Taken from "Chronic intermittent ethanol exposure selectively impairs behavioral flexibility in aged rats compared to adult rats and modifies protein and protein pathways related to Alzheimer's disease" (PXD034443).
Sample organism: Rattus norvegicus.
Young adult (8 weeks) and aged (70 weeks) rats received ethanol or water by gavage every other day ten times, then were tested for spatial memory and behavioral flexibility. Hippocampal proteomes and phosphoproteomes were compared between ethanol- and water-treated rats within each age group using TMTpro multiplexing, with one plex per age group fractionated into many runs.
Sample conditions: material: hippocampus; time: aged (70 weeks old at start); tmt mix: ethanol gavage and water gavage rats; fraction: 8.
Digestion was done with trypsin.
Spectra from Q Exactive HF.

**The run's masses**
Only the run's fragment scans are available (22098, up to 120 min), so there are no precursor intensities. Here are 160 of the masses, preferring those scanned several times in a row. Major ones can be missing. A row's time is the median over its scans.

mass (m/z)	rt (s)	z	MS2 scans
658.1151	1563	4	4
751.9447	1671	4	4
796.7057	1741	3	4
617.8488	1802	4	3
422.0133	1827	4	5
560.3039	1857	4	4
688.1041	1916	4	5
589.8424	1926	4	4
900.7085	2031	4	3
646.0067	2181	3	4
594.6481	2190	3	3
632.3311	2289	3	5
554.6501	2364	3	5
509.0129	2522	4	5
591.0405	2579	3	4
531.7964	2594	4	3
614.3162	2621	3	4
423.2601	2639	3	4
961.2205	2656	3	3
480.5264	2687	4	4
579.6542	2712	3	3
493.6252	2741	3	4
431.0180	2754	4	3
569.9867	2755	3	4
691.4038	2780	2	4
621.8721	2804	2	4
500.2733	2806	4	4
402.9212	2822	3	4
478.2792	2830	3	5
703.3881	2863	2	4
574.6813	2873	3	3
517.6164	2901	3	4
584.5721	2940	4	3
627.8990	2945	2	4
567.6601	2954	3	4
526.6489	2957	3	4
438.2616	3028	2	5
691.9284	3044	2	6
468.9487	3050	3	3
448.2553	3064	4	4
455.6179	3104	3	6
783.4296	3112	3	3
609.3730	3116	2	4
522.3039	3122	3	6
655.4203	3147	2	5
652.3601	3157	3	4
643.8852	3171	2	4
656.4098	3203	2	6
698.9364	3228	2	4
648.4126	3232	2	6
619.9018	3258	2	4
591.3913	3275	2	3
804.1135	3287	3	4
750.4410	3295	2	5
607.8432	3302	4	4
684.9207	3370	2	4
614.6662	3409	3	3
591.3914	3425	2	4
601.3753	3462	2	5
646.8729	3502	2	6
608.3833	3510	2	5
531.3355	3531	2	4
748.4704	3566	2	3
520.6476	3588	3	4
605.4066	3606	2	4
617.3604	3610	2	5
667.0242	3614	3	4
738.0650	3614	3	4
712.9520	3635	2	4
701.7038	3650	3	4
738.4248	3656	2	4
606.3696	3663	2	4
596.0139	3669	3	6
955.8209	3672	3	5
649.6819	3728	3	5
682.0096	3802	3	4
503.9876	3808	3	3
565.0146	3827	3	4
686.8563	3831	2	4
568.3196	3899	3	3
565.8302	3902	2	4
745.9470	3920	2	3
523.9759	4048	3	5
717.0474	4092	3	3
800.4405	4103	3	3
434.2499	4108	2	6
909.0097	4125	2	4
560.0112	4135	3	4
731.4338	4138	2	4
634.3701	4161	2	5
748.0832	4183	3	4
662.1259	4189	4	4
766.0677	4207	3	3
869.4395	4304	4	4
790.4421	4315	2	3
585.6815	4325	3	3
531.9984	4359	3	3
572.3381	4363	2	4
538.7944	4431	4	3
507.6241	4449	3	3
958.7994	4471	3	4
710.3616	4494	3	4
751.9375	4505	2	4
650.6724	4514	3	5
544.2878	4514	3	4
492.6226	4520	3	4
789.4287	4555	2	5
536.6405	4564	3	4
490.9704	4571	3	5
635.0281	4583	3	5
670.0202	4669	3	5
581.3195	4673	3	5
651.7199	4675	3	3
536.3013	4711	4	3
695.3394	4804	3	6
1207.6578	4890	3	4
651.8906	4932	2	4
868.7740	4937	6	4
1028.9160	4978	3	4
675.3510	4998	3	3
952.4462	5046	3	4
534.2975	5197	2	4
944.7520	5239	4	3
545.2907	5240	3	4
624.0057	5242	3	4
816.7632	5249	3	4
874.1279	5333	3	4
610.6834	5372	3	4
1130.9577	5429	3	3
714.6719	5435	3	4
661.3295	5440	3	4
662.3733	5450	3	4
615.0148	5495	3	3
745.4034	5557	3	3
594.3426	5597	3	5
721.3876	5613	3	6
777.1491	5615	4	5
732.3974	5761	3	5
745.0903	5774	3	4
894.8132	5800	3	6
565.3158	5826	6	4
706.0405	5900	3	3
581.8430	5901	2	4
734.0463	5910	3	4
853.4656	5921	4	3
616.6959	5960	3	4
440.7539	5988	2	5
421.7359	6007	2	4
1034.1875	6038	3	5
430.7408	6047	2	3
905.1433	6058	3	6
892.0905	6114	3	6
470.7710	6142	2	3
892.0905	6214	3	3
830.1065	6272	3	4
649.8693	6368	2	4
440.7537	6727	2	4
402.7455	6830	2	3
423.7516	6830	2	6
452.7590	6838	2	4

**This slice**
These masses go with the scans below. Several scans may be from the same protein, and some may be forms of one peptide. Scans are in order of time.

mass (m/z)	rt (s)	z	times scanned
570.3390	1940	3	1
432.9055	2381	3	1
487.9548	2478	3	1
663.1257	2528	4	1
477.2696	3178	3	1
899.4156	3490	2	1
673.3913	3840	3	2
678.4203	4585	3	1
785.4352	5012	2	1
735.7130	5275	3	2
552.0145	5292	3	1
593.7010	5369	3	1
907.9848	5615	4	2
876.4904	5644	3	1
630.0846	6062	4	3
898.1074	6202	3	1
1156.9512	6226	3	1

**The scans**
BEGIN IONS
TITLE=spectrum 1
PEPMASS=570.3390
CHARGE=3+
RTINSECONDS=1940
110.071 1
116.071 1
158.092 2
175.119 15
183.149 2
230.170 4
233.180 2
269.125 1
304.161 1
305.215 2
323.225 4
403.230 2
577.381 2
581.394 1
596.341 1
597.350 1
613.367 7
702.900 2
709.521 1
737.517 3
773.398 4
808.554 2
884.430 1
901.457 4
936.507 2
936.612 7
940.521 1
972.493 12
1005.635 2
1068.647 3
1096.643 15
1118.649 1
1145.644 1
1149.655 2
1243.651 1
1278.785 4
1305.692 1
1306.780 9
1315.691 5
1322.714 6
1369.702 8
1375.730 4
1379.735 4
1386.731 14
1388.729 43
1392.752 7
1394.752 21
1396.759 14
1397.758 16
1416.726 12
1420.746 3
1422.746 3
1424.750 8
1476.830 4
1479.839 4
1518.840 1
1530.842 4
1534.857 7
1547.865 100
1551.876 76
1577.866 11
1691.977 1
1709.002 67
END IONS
Possible sequences:
1) (tmtpro)-K(tmtpro)AQC(cam)PIVER (high)
Protein: Small ribosomal subunit protein uS7 (Rps5, F7FP79)
Assigned peaks:
158.09: y1-17
175.12: y1
304.16: y2
305.22: intact tag
403.23: y3
596.34: y5-17
597.35: b5^2
613.37: y5
709.52: a1
737.52: b1
773.40: y6
808.55: b2
884.43: y7-17
901.46: y7
936.61: b3
972.49: y8
1068.65: a4
1096.64: b4
1278.79: a6
1306.78: b6
1709.00: precursor

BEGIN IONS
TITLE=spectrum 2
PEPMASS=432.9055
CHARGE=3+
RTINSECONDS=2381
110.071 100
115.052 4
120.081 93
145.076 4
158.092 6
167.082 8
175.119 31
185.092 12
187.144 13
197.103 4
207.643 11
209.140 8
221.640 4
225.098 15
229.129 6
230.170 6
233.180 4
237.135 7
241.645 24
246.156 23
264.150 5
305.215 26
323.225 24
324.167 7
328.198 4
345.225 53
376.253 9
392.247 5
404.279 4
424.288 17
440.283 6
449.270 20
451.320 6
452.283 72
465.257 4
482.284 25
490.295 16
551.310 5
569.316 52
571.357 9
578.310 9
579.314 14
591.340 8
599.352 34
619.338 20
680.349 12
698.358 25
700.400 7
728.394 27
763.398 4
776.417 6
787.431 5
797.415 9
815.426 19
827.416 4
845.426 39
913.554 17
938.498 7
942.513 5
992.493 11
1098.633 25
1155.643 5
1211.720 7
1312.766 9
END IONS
Possible sequences:
1) (tmtpro)-FFESHVAR (high)
Protein: Stromal cell-derived factor 1 (Cxcl12, Q80YV8)
Assigned peaks:
110.07: imm H
120.08: imm F
158.09: y1-17
175.12: y1
197.10: internal SH-28
209.14: internal HV-28
225.10: internal SH
229.13: y2-17
237.14: internal HV
241.65: y4^2
246.16: y2
305.22: intact tag
324.17: internal SHV
328.20: y3-17
345.23: y3
424.29: a1
452.28: b1
465.26: y4-17
482.28: y4
551.31: y5-18
569.32: y5
571.36: a2
599.35: b2
680.35: y6-18
698.36: y6
700.40: a3
728.39: b3
787.43: a4
797.42: b4-18
815.43: b4
827.42: y7-18
845.43: y7

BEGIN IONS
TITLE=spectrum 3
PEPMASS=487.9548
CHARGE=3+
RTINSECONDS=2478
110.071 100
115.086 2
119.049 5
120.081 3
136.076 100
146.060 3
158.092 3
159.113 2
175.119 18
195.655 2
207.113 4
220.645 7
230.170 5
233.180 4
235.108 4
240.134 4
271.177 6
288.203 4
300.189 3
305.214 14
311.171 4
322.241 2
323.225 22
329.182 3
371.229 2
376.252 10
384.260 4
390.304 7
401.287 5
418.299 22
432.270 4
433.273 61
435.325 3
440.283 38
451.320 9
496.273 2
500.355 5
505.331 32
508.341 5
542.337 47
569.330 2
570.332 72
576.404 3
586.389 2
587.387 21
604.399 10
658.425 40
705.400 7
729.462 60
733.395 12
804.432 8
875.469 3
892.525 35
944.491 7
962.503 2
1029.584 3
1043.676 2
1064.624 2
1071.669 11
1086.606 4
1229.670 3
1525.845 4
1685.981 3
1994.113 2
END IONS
Possible sequences:
1) (tmtpro)-AGHYAASVIIR (high)
Protein: Adenosine kinase (Adk, A0A0G2K6X9)
Assigned peaks:
110.07: imm H
136.08: imm Y
158.09: y1-17
175.12: y1
207.11: internal YA-28
235.11: internal YA
271.18: y2-17
288.20: y2
305.21: intact tag
329.18: internal AASV
371.23: internal ASVI
376.25: b1
384.26: y3-17
401.29: y3
433.27: b2
500.36: y4
542.34: a3
570.33: b3
587.39: y5
658.43: y6
705.40: a4
729.46: y7
733.40: b4
804.43: b5
875.47: b6
892.53: y8
944.49: b7-18
962.50: b7
1029.58: y9
1086.61: y10

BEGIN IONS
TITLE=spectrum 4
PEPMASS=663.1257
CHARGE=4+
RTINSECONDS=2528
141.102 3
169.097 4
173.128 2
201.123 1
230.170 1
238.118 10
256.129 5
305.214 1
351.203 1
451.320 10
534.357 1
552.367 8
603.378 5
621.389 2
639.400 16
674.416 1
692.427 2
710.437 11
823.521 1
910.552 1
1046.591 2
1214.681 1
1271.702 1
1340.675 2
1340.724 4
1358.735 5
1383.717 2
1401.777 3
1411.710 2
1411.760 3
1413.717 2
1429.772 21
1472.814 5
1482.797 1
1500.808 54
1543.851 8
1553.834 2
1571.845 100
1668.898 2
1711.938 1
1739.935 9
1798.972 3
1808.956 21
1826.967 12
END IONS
Possible sequences:
1) (tmtpro)-SVSSRPQPAGSAAAPASLASTK(tmtpro) (high)
Protein: Synergin gamma (Synrg, Q9JKC9)
Assigned peaks:
141.10: internal PA-28
169.10: internal PA
173.13: internal SL-28
201.12: internal SL
238.12: internal PAS-18
256.13: internal PAS
305.21: intact tag
451.32: y1
534.36: y2-18
552.37: y2
621.39: y3-18
639.40: y3
692.43: y4-18
710.44: y4
823.52: y5
910.55: y6
1046.59: b7
1214.68: b9
1271.70: b10
1340.72: b11-18
1358.74: b11
1401.78: a12
1411.76: b12-18
1429.77: b12
1472.81: a13
1482.80: b13-18
1500.81: b13
1543.85: a14
1553.83: b14-18
1571.85: b14
1668.90: b15
1711.94: a16
1739.94: b16
1798.97: a17
1808.96: b17-18
1826.97: b17

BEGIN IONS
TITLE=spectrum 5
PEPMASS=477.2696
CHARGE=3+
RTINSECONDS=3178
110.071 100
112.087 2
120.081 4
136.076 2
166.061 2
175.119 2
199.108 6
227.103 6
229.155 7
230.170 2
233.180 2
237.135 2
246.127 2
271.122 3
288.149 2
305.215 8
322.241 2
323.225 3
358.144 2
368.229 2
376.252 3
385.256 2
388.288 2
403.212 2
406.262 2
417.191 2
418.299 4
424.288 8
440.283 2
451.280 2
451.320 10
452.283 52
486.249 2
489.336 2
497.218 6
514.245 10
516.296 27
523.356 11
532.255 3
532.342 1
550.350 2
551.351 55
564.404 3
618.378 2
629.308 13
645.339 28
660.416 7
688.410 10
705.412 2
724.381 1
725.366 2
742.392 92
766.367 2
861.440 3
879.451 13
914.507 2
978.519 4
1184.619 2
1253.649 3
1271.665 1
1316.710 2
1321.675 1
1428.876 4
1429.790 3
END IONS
Possible sequences:
1) (tmtpro)-FVHPEMRPL (high)
Protein: Dedicator of cyto-kinesis 3 (Dock3, F1M4N6)
Assigned peaks:
110.07: imm H
112.09: imm R-17
120.08: imm F
199.11: internal PE-28
227.10: internal PE
229.16: y2
237.14: internal VH
288.15: internal MR
305.22: intact tag
358.14: internal PEM
368.23: y3-17
385.26: y3
417.19: internal EMR
424.29: a1
452.28: b1
514.25: internal PEMR
516.30: y4
523.36: a2
551.35: b2
645.34: y5
660.42: a3
688.41: b3
724.38: y6-18
725.37: y6-17
742.39: y6
861.44: y7-18
879.45: y7
914.51: b5
978.52: y8
1184.62: b7-17
1429.79: precursor

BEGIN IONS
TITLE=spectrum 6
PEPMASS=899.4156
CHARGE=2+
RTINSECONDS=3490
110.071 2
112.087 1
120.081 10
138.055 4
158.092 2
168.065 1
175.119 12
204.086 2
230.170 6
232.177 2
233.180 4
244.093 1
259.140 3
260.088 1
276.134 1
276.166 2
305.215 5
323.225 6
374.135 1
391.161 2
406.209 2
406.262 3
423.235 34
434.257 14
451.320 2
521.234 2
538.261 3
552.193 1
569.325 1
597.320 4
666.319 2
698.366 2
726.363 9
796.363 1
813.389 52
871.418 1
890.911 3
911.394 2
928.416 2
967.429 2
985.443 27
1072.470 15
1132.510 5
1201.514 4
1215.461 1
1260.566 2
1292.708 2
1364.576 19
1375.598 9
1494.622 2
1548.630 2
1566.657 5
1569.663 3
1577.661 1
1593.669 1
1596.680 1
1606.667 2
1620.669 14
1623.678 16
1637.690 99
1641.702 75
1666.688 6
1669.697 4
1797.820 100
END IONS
Possible sequences:
1) (tmtpro)-EYESGDFQDFTR (high)
Protein: Synergin gamma (Synrg, Q9JKC9)
Assigned peaks:
112.09: imm R-17
120.08: imm F
158.09: y1-17
175.12: y1
244.09: internal QD
259.14: y2-17
260.09: internal SGD
276.13: internal FQ
276.17: y2
305.22: intact tag
391.16: internal DFQ
406.21: y3-17
406.26: a1
423.24: y3
434.26: b1
521.23: y4-17
538.26: y4
569.33: a2
597.32: b2
666.32: y5
698.37: a3
726.36: b3
796.36: y6-17
813.39: b4
911.39: y7-17
928.42: y7
967.43: b6-18
985.44: b6
1072.47: y9
1132.51: b7
1201.51: y10
1260.57: b8
1364.58: y11
1375.60: b9
1797.82: precursor

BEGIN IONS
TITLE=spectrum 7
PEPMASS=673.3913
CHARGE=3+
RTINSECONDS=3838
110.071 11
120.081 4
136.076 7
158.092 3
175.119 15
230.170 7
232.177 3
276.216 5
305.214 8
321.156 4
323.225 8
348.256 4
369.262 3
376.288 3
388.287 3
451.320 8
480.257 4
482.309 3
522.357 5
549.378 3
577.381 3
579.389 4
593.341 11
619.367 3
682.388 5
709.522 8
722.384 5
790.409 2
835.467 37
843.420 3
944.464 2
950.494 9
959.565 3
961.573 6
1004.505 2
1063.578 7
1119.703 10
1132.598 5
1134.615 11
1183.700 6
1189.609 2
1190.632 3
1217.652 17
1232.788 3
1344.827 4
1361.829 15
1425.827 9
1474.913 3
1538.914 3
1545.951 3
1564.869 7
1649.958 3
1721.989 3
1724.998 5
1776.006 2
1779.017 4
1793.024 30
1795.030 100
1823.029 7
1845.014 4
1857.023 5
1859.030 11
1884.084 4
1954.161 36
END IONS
Possible sequences:
1) (tmtpro)-K(tmtpro)M(ox)ALDIEIAAYR (high)
Protein: Neurofilament medium polypeptide (Nefm, P12839) (or a close relative)
Assigned peaks:
136.08: imm Y
158.09: y1-17
175.12: y1
305.21: intact tag
321.16: y2-17
369.26: b1^2
480.26: y4
593.34: y5
709.52: a1
722.38: y6
835.47: y7
950.49: y8
1063.58: y9
1119.70: b5-64
1134.62: y10
1183.70: b5
1217.65: y11-64
1232.79: b6-64
1361.83: b7-64
1425.83: b7
1474.91: b8-64
1538.91: b8
1545.95: b9-64

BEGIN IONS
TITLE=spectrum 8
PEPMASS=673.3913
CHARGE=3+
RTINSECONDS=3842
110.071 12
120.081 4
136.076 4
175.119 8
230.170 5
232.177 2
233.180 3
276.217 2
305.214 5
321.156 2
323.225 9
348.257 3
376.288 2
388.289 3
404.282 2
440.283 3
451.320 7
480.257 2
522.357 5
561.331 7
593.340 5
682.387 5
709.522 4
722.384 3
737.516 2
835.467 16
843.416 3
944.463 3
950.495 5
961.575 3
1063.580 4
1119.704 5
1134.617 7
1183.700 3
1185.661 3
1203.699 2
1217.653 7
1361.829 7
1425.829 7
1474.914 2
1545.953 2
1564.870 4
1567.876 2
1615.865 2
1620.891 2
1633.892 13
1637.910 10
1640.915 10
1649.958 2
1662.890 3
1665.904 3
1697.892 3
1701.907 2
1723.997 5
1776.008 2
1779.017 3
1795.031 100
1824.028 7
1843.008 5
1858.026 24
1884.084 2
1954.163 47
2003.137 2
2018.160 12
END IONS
Same precursor as scan 7 and at about the same time. Shared peaks include that scan's y1, y4, y5, y6, y7, y8, y9 and y10.
Possible sequences:
1) (tmtpro)-K(tmtpro)M(ox)ALDIEIAAYR (high)
Protein: Neurofilament medium polypeptide (Nefm, P12839) (or a close relative)
Assigned peaks:
136.08: imm Y
175.12: y1
305.21: intact tag
321.16: y2-17
480.26: y4
593.34: y5
709.52: a1
722.38: y6
737.52: b1
835.47: y7
950.50: y8
1063.58: y9
1119.70: b5-64
1134.62: y10
1183.70: b5
1217.65: y11-64
1361.83: b7-64
1425.83: b7
1474.91: b8-64
1545.95: b9-64
2018.16: precursor

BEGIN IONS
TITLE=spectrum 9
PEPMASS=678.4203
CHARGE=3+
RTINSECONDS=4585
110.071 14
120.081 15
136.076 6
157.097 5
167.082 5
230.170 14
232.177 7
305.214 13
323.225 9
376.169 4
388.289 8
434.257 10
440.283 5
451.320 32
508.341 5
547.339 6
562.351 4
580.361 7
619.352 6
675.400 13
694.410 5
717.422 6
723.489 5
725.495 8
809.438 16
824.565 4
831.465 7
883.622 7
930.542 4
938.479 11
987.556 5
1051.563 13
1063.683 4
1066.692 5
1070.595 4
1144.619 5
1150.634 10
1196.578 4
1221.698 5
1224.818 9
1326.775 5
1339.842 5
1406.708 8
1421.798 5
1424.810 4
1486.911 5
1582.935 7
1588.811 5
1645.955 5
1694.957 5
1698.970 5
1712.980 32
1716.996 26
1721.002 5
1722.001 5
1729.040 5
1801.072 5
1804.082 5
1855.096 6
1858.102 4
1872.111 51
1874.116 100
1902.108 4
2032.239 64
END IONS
Possible sequences:
1) (tmtpro)-ELFDELVK(tmtpro)K(tmtpro) (high)
Protein: Adenosine kinase (Adk, A0A0G2K6X9)
Assigned peaks:
120.08: imm F
305.21: intact tag
434.26: b1
451.32: y1
547.34: b2
694.41: b3
809.44: b4
883.62: y2
938.48: b5
1051.56: b6
1150.63: b7
1224.82: y5
1339.84: y6
1486.91: y7
1582.94: b8

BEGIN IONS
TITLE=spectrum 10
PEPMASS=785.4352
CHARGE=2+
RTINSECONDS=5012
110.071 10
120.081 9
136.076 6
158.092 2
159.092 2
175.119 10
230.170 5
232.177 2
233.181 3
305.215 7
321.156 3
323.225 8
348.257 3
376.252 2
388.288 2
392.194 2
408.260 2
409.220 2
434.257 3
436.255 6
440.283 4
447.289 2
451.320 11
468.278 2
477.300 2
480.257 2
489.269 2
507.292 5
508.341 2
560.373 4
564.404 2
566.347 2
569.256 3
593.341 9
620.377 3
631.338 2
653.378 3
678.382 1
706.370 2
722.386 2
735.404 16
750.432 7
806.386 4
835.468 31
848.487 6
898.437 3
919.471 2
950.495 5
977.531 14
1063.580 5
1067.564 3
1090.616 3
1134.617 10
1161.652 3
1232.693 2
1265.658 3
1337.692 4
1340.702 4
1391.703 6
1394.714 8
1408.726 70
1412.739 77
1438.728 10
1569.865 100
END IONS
Relative to scan 7, this peptide measures about 448.30 Da lighter. Recurring here: that scan's y1, y4, y5, y6, y7, y8, y9 and y10. Moved by the same mass: scan 7's b5 to 735.40 (b4 here), b7 to 977.53 (b6 here), b8 to 1090.62 (b7 here).
Possible sequences:
1) (tmtpro)-MALDIEIAAYR (high)
Protein: Neurofilament medium polypeptide (Nefm, P12839) (or a close relative)
Assigned peaks:
136.08: imm Y
158.09: y1-17
175.12: y1
305.22: intact tag
321.16: y2-17
392.19: y3-17
408.26: a1
409.22: y3
436.26: b1
480.26: y4
507.29: b2
593.34: y5
620.38: b3
722.39: y6
735.40: b4
835.47: y7
848.49: b5
950.50: y8
977.53: b6
1063.58: y9
1090.62: b7
1134.62: y10
1161.65: b8
1232.69: b9
1569.87: precursor

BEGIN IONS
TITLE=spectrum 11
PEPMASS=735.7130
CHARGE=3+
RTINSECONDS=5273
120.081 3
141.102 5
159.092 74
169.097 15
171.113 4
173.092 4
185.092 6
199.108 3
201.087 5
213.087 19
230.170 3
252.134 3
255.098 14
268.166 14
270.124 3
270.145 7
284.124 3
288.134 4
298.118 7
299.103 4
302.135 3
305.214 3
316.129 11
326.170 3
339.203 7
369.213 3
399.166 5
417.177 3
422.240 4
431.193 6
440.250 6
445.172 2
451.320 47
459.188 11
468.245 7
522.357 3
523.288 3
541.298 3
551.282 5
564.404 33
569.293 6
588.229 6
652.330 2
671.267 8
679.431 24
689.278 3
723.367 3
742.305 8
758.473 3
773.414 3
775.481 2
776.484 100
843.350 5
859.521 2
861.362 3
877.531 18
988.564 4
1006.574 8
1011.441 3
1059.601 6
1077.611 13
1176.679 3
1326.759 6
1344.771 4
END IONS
Possible sequences:
1) (ac)-TEWETATPAVAETPDIK(tmtpro) (high)
Protein: Small ribosomal subunit protein uS7 (Rps5, F7FP79)
Assigned peaks:
141.10: internal PA-28
159.09: imm W
169.10: internal PA
171.11: internal AV
173.09: internal TA
185.09: internal PD-28
199.11: internal TP
201.09: internal AE
213.09: internal PD
252.13: internal ATP-18
255.10: b2-18
268.17: internal PAV
270.15: internal ATP
284.12: internal ETA-18
288.13: internal EW-28
298.12: internal EW-18
302.14: internal ETA
305.21: intact tag
316.13: internal EW
326.17: internal PDI
339.20: internal PAVA
369.21: internal TPAV
399.17: internal WET-18
417.18: internal WET
431.19: a3
445.17: internal EWE
451.32: y1
459.19: b3
468.25: internal PAVAE
564.40: y2
569.29: internal PAVAET
588.23: b4
671.27: b5-18
679.43: y3
689.28: b5
742.31: b6-18
758.47: y4-18
776.48: y4
843.35: b7-18
859.52: y5-18
861.36: b7
877.53: y5
988.56: y6-18
1006.57: y6
1011.44: b9-18
1059.60: y7-18
1077.61: y7
1176.68: y8
1326.76: y10-18
1344.77: y10

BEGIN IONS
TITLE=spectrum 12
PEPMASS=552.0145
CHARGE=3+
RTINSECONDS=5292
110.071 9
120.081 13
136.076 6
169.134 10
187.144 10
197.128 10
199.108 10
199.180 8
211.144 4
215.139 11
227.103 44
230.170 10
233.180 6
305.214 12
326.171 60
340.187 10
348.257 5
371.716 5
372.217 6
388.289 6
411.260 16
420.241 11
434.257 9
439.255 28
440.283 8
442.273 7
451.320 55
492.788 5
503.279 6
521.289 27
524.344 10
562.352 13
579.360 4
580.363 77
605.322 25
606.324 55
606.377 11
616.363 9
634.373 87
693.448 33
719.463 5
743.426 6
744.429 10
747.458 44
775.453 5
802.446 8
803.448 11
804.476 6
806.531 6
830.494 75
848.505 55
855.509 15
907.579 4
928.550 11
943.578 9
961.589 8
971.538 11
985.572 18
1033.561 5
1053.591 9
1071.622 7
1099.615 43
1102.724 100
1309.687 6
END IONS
Possible sequences:
1) (tmtpro)-ESLITLIEK(tmtpro) (high)
Protein: Carboxypeptidase D (Cpd, Q9JHW1)
Assigned peaks:
187.14: internal IT-28
197.13: internal IT-18
215.14: internal IT
305.21: intact tag
434.26: b1
451.32: y1
503.28: b2-18
521.29: b2
562.35: y2-18
580.36: y2
606.38: a3
616.36: b3-18
634.37: b3
693.45: y3
719.46: a4
747.46: b4
806.53: y4
830.49: b5-18
848.51: b5
907.58: y5
943.58: b6-18
961.59: b6

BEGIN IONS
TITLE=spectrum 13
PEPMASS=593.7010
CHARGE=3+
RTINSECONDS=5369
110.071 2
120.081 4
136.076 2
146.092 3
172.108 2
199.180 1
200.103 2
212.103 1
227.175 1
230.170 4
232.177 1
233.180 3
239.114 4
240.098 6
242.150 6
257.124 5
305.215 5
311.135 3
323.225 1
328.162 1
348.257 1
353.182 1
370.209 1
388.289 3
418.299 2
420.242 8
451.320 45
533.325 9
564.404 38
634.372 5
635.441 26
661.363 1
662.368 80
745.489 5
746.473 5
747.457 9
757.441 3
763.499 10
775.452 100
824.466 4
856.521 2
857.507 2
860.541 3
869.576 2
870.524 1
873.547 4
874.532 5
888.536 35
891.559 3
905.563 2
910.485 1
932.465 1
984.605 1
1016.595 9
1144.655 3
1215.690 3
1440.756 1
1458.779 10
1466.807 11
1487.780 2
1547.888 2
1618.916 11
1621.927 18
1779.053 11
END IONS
Possible sequences:
1) (tmtpro)-DLELLQQALK(tmtpro) (high)
Protein: hyaluronoglucosaminidase (Cemip2, A0A0G2JZA7)
Assigned peaks:
172.11: internal QA-28
199.18: internal LL-28
200.10: internal QA
227.18: internal LL
242.15: internal LQ
257.12: internal QQ
305.22: intact tag
328.16: internal QQA
370.21: internal LQQ
420.24: b1
451.32: y1
533.33: b2
564.40: y2
634.37: a3
635.44: y3
662.37: b3
745.49: y4-18
746.47: y4-17
747.46: a4
757.44: b4-18
763.50: y4
775.45: b4
860.54: a5
870.52: b5-18
874.53: y5-17
888.54: b5
891.56: y5
1016.60: b6
1144.66: b7
1215.69: b8

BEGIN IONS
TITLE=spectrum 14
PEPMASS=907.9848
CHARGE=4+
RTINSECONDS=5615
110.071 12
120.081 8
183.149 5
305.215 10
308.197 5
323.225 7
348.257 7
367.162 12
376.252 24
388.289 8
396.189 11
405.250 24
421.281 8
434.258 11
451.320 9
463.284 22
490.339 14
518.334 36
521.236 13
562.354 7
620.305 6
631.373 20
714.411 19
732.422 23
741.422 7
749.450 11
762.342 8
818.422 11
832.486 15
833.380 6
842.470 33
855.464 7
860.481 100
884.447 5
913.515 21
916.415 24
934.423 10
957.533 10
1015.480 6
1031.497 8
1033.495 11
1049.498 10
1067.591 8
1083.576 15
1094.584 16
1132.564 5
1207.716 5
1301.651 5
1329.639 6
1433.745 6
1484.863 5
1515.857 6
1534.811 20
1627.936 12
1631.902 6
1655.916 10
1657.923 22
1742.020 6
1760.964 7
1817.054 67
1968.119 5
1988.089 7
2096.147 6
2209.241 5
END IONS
Possible sequences:
1) (tmtpro)-EPTGESSGMQLLEK(tmtpro)PELTPLGIFYNNR (low)
Protein: hyaluronoglucosaminidase (Cemip2, A0A0G2JZA7), if the peptide is right
Assigned peaks:
120.08: imm F
305.22: intact tag
434.26: b1
818.42: b5
1031.50: b8-18
1049.50: b8
2096.15: b14

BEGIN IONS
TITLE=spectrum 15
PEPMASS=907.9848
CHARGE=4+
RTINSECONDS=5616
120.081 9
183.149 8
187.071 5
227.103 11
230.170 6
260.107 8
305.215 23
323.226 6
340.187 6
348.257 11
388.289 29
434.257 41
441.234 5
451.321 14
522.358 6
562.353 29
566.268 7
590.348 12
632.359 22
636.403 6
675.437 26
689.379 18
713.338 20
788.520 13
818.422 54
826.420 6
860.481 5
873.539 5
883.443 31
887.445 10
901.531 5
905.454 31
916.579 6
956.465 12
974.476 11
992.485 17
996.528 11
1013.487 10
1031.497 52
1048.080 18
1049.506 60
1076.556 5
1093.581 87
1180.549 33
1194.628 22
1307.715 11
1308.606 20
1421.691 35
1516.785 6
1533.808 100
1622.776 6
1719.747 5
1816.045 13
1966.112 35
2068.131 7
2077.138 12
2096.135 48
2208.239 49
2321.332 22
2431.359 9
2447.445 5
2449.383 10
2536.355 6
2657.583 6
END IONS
Possible sequences:
1) (tmtpro)-EPTGESSGMQLLEK(tmtpro)PELTPLGIFYNNR (high)
Protein: hyaluronoglucosaminidase (Cemip2, A0A0G2JZA7)
Assigned peaks:
120.08: imm F
187.07: internal GE
227.10: internal PE
260.11: internal MQ
305.22: intact tag
340.19: internal PEL
434.26: b1
441.23: internal PELT
562.35: internal EK(tmtpro)
566.27: y4
632.36: b3
675.44: internal LEK(tmtpro)
689.38: b4
713.34: y5
788.52: internal LLEK(tmtpro)
818.42: b5
826.42: y6
883.44: y7
887.45: b6-18
905.45: b6
974.48: b7-18
992.49: b7
996.53: y8
1031.50: b8-18
1048.08: y15^2
1049.51: b8
1076.56: y9-17
1093.58: y9
1180.55: b9
1194.63: y10
1307.72: y11
1308.61: b10
1421.69: b11
1533.81: y13
1966.11: y14
2068.13: a14
2077.14: y15-18
2096.14: b14
2208.24: y16
2321.33: y17
2431.36: y18-18
2449.38: y18
2536.36: b18

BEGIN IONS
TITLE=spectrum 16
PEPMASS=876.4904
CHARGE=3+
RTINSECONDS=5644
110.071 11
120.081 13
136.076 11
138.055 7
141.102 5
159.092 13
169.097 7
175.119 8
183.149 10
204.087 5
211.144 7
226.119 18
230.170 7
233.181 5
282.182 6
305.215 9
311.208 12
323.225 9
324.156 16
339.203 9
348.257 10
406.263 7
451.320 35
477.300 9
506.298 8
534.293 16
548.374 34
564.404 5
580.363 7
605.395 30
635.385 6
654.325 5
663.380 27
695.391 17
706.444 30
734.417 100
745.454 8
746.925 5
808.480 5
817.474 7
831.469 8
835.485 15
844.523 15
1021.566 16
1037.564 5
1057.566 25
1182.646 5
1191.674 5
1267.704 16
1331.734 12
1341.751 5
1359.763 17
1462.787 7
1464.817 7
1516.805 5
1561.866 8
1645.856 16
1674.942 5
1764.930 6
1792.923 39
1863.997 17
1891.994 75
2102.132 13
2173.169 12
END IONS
Possible sequences:
1) (tmtpro)-TAWAPPEPLPAGLWETGPK(tmtpro) with an M+1 precursor (fairly high)
Assigned peaks:
141.10: internal AP-28
159.09: imm W
169.10: internal AP
183.15: internal PL-28
211.14: internal PL
226.12: internal PAG
282.18: internal LPA
305.22: intact tag
324.16: internal PPE
339.20: internal LPAG
406.26: b1
451.32: y1
477.30: b2
534.29: internal PPEPL
548.37: y2
605.40: y3
635.39: a3
654.33: internal PAGLWE
663.38: b3
706.44: y4
734.42: b4
817.47: y5-18
831.47: b5
835.49: y5
1021.57: y6
1057.57: b7
1191.67: y8
1267.70: b9
1341.75: y10-18
1359.76: y10

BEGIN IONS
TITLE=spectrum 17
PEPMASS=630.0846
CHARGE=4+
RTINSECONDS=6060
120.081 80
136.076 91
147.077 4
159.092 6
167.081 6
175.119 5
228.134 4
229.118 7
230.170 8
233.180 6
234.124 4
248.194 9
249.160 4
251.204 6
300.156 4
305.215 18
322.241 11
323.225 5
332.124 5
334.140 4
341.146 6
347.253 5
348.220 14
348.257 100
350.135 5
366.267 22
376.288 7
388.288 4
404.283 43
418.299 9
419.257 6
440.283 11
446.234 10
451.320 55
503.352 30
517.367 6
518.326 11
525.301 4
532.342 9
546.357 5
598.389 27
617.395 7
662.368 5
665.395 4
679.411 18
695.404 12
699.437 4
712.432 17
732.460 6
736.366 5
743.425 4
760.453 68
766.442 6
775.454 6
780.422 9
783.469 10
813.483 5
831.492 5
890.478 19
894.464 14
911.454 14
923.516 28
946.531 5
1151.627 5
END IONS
Possible sequences:
1) (tmtpro)-VVQEYIDAFSDYANFK(tmtpro) (high)
Protein: Receptor-type tyrosine-protein phosphatase alpha (Ptpra, Q03348)
Assigned peaks:
120.08: imm F
136.08: imm Y
228.13: internal VQ
229.12: internal ID
300.16: internal IDA
305.22: intact tag
332.12: internal FSD-18
334.14: internal DAF
350.14: internal FSD
376.29: a1
404.28: b1
451.32: y1
503.35: b2
598.39: y2
695.40: y3-17
712.43: y3
732.46: a4
743.43: b4-17
760.45: b4
766.44: y4-17
783.47: y4
923.52: b5
946.53: y5
1151.63: b7

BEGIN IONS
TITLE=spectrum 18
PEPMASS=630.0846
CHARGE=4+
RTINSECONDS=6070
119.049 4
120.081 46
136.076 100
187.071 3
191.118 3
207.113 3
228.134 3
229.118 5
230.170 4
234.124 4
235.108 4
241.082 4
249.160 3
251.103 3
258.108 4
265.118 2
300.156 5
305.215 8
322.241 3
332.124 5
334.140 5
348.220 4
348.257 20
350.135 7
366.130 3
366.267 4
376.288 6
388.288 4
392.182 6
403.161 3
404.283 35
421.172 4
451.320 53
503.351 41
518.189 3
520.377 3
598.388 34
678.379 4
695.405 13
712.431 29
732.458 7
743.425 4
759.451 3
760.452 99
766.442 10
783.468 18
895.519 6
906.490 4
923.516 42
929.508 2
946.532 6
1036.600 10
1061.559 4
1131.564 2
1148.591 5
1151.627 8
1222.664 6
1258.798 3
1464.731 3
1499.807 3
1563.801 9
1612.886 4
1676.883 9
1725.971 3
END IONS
Same precursor as scan 17 and at about the same time. Recurring here: scan 17's b4, b5, b7, y1, y2, y3, y4 and y5.
Possible sequences:
1) (tmtpro)-VVQEYIDAFSDYANFK(tmtpro) (high)
Protein: Receptor-type tyrosine-protein phosphatase alpha (Ptpra, Q03348)
Assigned peaks:
120.08: imm F
136.08: imm Y
187.07: internal DA
207.11: internal FS-28
228.13: internal VQ
229.12: internal ID
235.11: internal FS
258.11: internal QE
300.16: internal IDA
305.22: intact tag
332.12: internal FSD-18
334.14: internal DAF
350.14: internal FSD
366.13: internal SDY
376.29: a1
392.18: internal YID
403.16: internal QEY-18
404.28: b1
421.17: internal QEY
451.32: y1
503.35: b2
598.39: y2
695.41: y3-17
712.43: y3
732.46: a4
743.43: b4-17
760.45: b4
766.44: y4-17
783.47: y4
895.52: a5
906.49: b5-17
923.52: b5
929.51: y5-17
946.53: y5
1036.60: b6
1061.56: y6
1131.56: y7-17
1148.59: y7
1151.63: b7
1222.66: b8

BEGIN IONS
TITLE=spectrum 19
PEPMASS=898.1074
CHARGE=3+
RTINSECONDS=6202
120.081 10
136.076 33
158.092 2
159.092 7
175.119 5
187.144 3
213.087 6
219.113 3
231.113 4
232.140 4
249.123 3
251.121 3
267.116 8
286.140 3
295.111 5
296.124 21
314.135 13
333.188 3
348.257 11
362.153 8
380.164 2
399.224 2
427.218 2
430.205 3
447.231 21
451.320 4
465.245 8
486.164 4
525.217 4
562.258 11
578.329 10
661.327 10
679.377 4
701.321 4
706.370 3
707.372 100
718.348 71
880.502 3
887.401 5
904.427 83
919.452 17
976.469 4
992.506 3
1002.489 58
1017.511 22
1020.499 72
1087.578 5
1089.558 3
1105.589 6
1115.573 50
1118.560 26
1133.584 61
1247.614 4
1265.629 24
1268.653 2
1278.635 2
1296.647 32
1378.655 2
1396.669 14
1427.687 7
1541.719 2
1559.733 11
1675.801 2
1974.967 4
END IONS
Possible sequences:
1) (tmtpro)-C(cam)LEPDTIYMFTLWGVDNTGR (high)
Protein: RCG46046 (Astn1, A6ID38)
Assigned peaks:
120.08: imm F
136.08: imm Y
158.09: y1-17
159.09: imm W
175.12: y1
213.09: internal PD
231.11: internal FT-18
232.14: y2
249.12: internal FT
267.12: internal YM-28
295.11: internal YM
296.12: internal PDT-18
314.14: internal PDT
333.19: y3
362.15: internal MFT-18
380.16: internal MFT
427.22: internal PDTI
430.21: y4-17
447.23: y4
465.25: b1
562.26: y5
578.33: b2
661.33: y6
679.38: a3
701.32: y7-17
707.37: b3
718.35: y7
887.40: y8-17
904.43: y8
919.45: b5
992.51: a6
1002.49: b6-18
1017.51: y9
1020.50: b6
1105.59: a7
1115.57: b7-18
1118.56: y10
1133.58: b7
1247.61: y11-18
1265.63: y11
1268.65: a8
1278.64: b8-18
1296.65: b8
1378.66: y12-18
1396.67: y12
1427.69: b9
1541.72: y13-18
1559.73: y13
1675.80: b11
1974.97: b13

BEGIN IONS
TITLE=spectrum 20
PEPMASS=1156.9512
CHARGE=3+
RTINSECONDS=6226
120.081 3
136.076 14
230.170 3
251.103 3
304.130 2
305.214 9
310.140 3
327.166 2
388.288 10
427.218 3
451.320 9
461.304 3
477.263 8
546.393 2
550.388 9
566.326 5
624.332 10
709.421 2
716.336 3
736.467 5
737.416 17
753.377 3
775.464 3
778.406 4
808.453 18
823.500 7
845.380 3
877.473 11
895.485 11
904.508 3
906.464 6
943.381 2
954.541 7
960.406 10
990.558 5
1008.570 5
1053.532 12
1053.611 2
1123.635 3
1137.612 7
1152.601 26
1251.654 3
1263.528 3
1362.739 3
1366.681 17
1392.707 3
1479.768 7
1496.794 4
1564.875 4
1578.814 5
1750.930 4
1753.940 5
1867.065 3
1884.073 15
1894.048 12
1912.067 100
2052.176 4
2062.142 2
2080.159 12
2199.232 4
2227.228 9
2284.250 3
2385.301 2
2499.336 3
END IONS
Possible sequences:
1) (tmtpro)-NFPDQFVPITDPTQPETIAVMSWVK(tmtpro) (high)
Protein: Carboxypeptidase D (Cpd, Q9JHW1)
Assigned peaks:
120.08: imm F
305.21: intact tag
327.17: internal PTQ
427.22: internal PITD
451.32: y1
550.39: y2
566.33: b2
736.47: y3
778.41: b4
823.50: y4
906.46: b5
954.54: y5
1053.53: b6
1053.61: y6
1152.60: b7
1362.74: b9
1564.88: y11
1578.81: b11

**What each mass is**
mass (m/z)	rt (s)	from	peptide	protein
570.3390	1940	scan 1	(tmtpro)-K(tmtpro)AQC(cam)PIVER	Rps5
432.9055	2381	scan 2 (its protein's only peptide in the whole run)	(tmtpro)-FFESHVAR	Cxcl12 (rests on one peptide)
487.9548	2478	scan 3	(tmtpro)-AGHYAASVIIR	Adk
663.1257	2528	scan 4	(tmtpro)-SVSSRPQPAGSAAAPASLASTK(tmtpro)	Synrg
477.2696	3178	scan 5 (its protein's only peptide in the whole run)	(tmtpro)-FVHPEMRPL	Dock3 (rests on one peptide)
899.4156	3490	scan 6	(tmtpro)-EYESGDFQDFTR	Synrg
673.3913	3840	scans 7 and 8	(tmtpro)-K(tmtpro)M(ox)ALDIEIAAYR	Nefm (or a close relative)
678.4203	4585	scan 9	(tmtpro)-ELFDELVK(tmtpro)K(tmtpro)	Adk
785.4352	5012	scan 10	(tmtpro)-MALDIEIAAYR	Nefm (or a close relative)
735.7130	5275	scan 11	(ac)-TEWETATPAVAETPDIK(tmtpro)	Rps5
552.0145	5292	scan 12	(tmtpro)-ESLITLIEK(tmtpro)	Cpd
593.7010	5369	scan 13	(tmtpro)-DLELLQQALK(tmtpro)	Cemip2
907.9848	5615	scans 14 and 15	(tmtpro)-EPTGESSGMQLLEK(tmtpro)PELTPLGIFYNNR	Cemip2
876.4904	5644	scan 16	(tmtpro)-TAWAPPEPLPAGLWETGPK(tmtpro) with an M+1 precursor	-
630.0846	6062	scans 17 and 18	(tmtpro)-VVQEYIDAFSDYANFK(tmtpro)	Ptpra
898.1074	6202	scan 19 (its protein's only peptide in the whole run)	(tmtpro)-C(cam)LEPDTIYMFTLWGVDNTGR	Astn1 (rests on one peptide)
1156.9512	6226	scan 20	(tmtpro)-NFPDQFVPITDPTQPETIAVMSWVK(tmtpro)	Cpd

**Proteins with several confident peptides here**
- Scans 1 and 11: 2 peptides of Small ribosomal subunit protein uS7 (Rps5, F7FP79). These scans cover residues 2-18 and 63-71 of its 204 residues.
- Scans 3 and 9: 2 peptides of Adenosine kinase (Adk, A0A0G2K6X9). These scans cover residues 105-113 and 380-390 of its 403 residues.
- Scans 4 and 6: 2 peptides of Synergin gamma (Synrg, Q9JKC9). These scans cover residues 736-757 and 994-1005 of its 1329 residues.
- Scans 7, 8 and 10: 2 peptides of Neurofilament medium polypeptide (Nefm, P12839). These scans cover residues 390-401 of its 846 residues. Each could also come from a close relative.
- Scans 12 and 20: 2 peptides of Carboxypeptidase D (Cpd, Q9JHW1). These scans cover residues 371-379 and 636-660 of its 1378 residues.
- Scans 13 and 15: 2 peptides of hyaluronoglucosaminidase (Cemip2, A0A0G2JZA7). These scans cover residues 694-720 and 1372-1381 of its 1383 residues. Scan 14 may belong here too.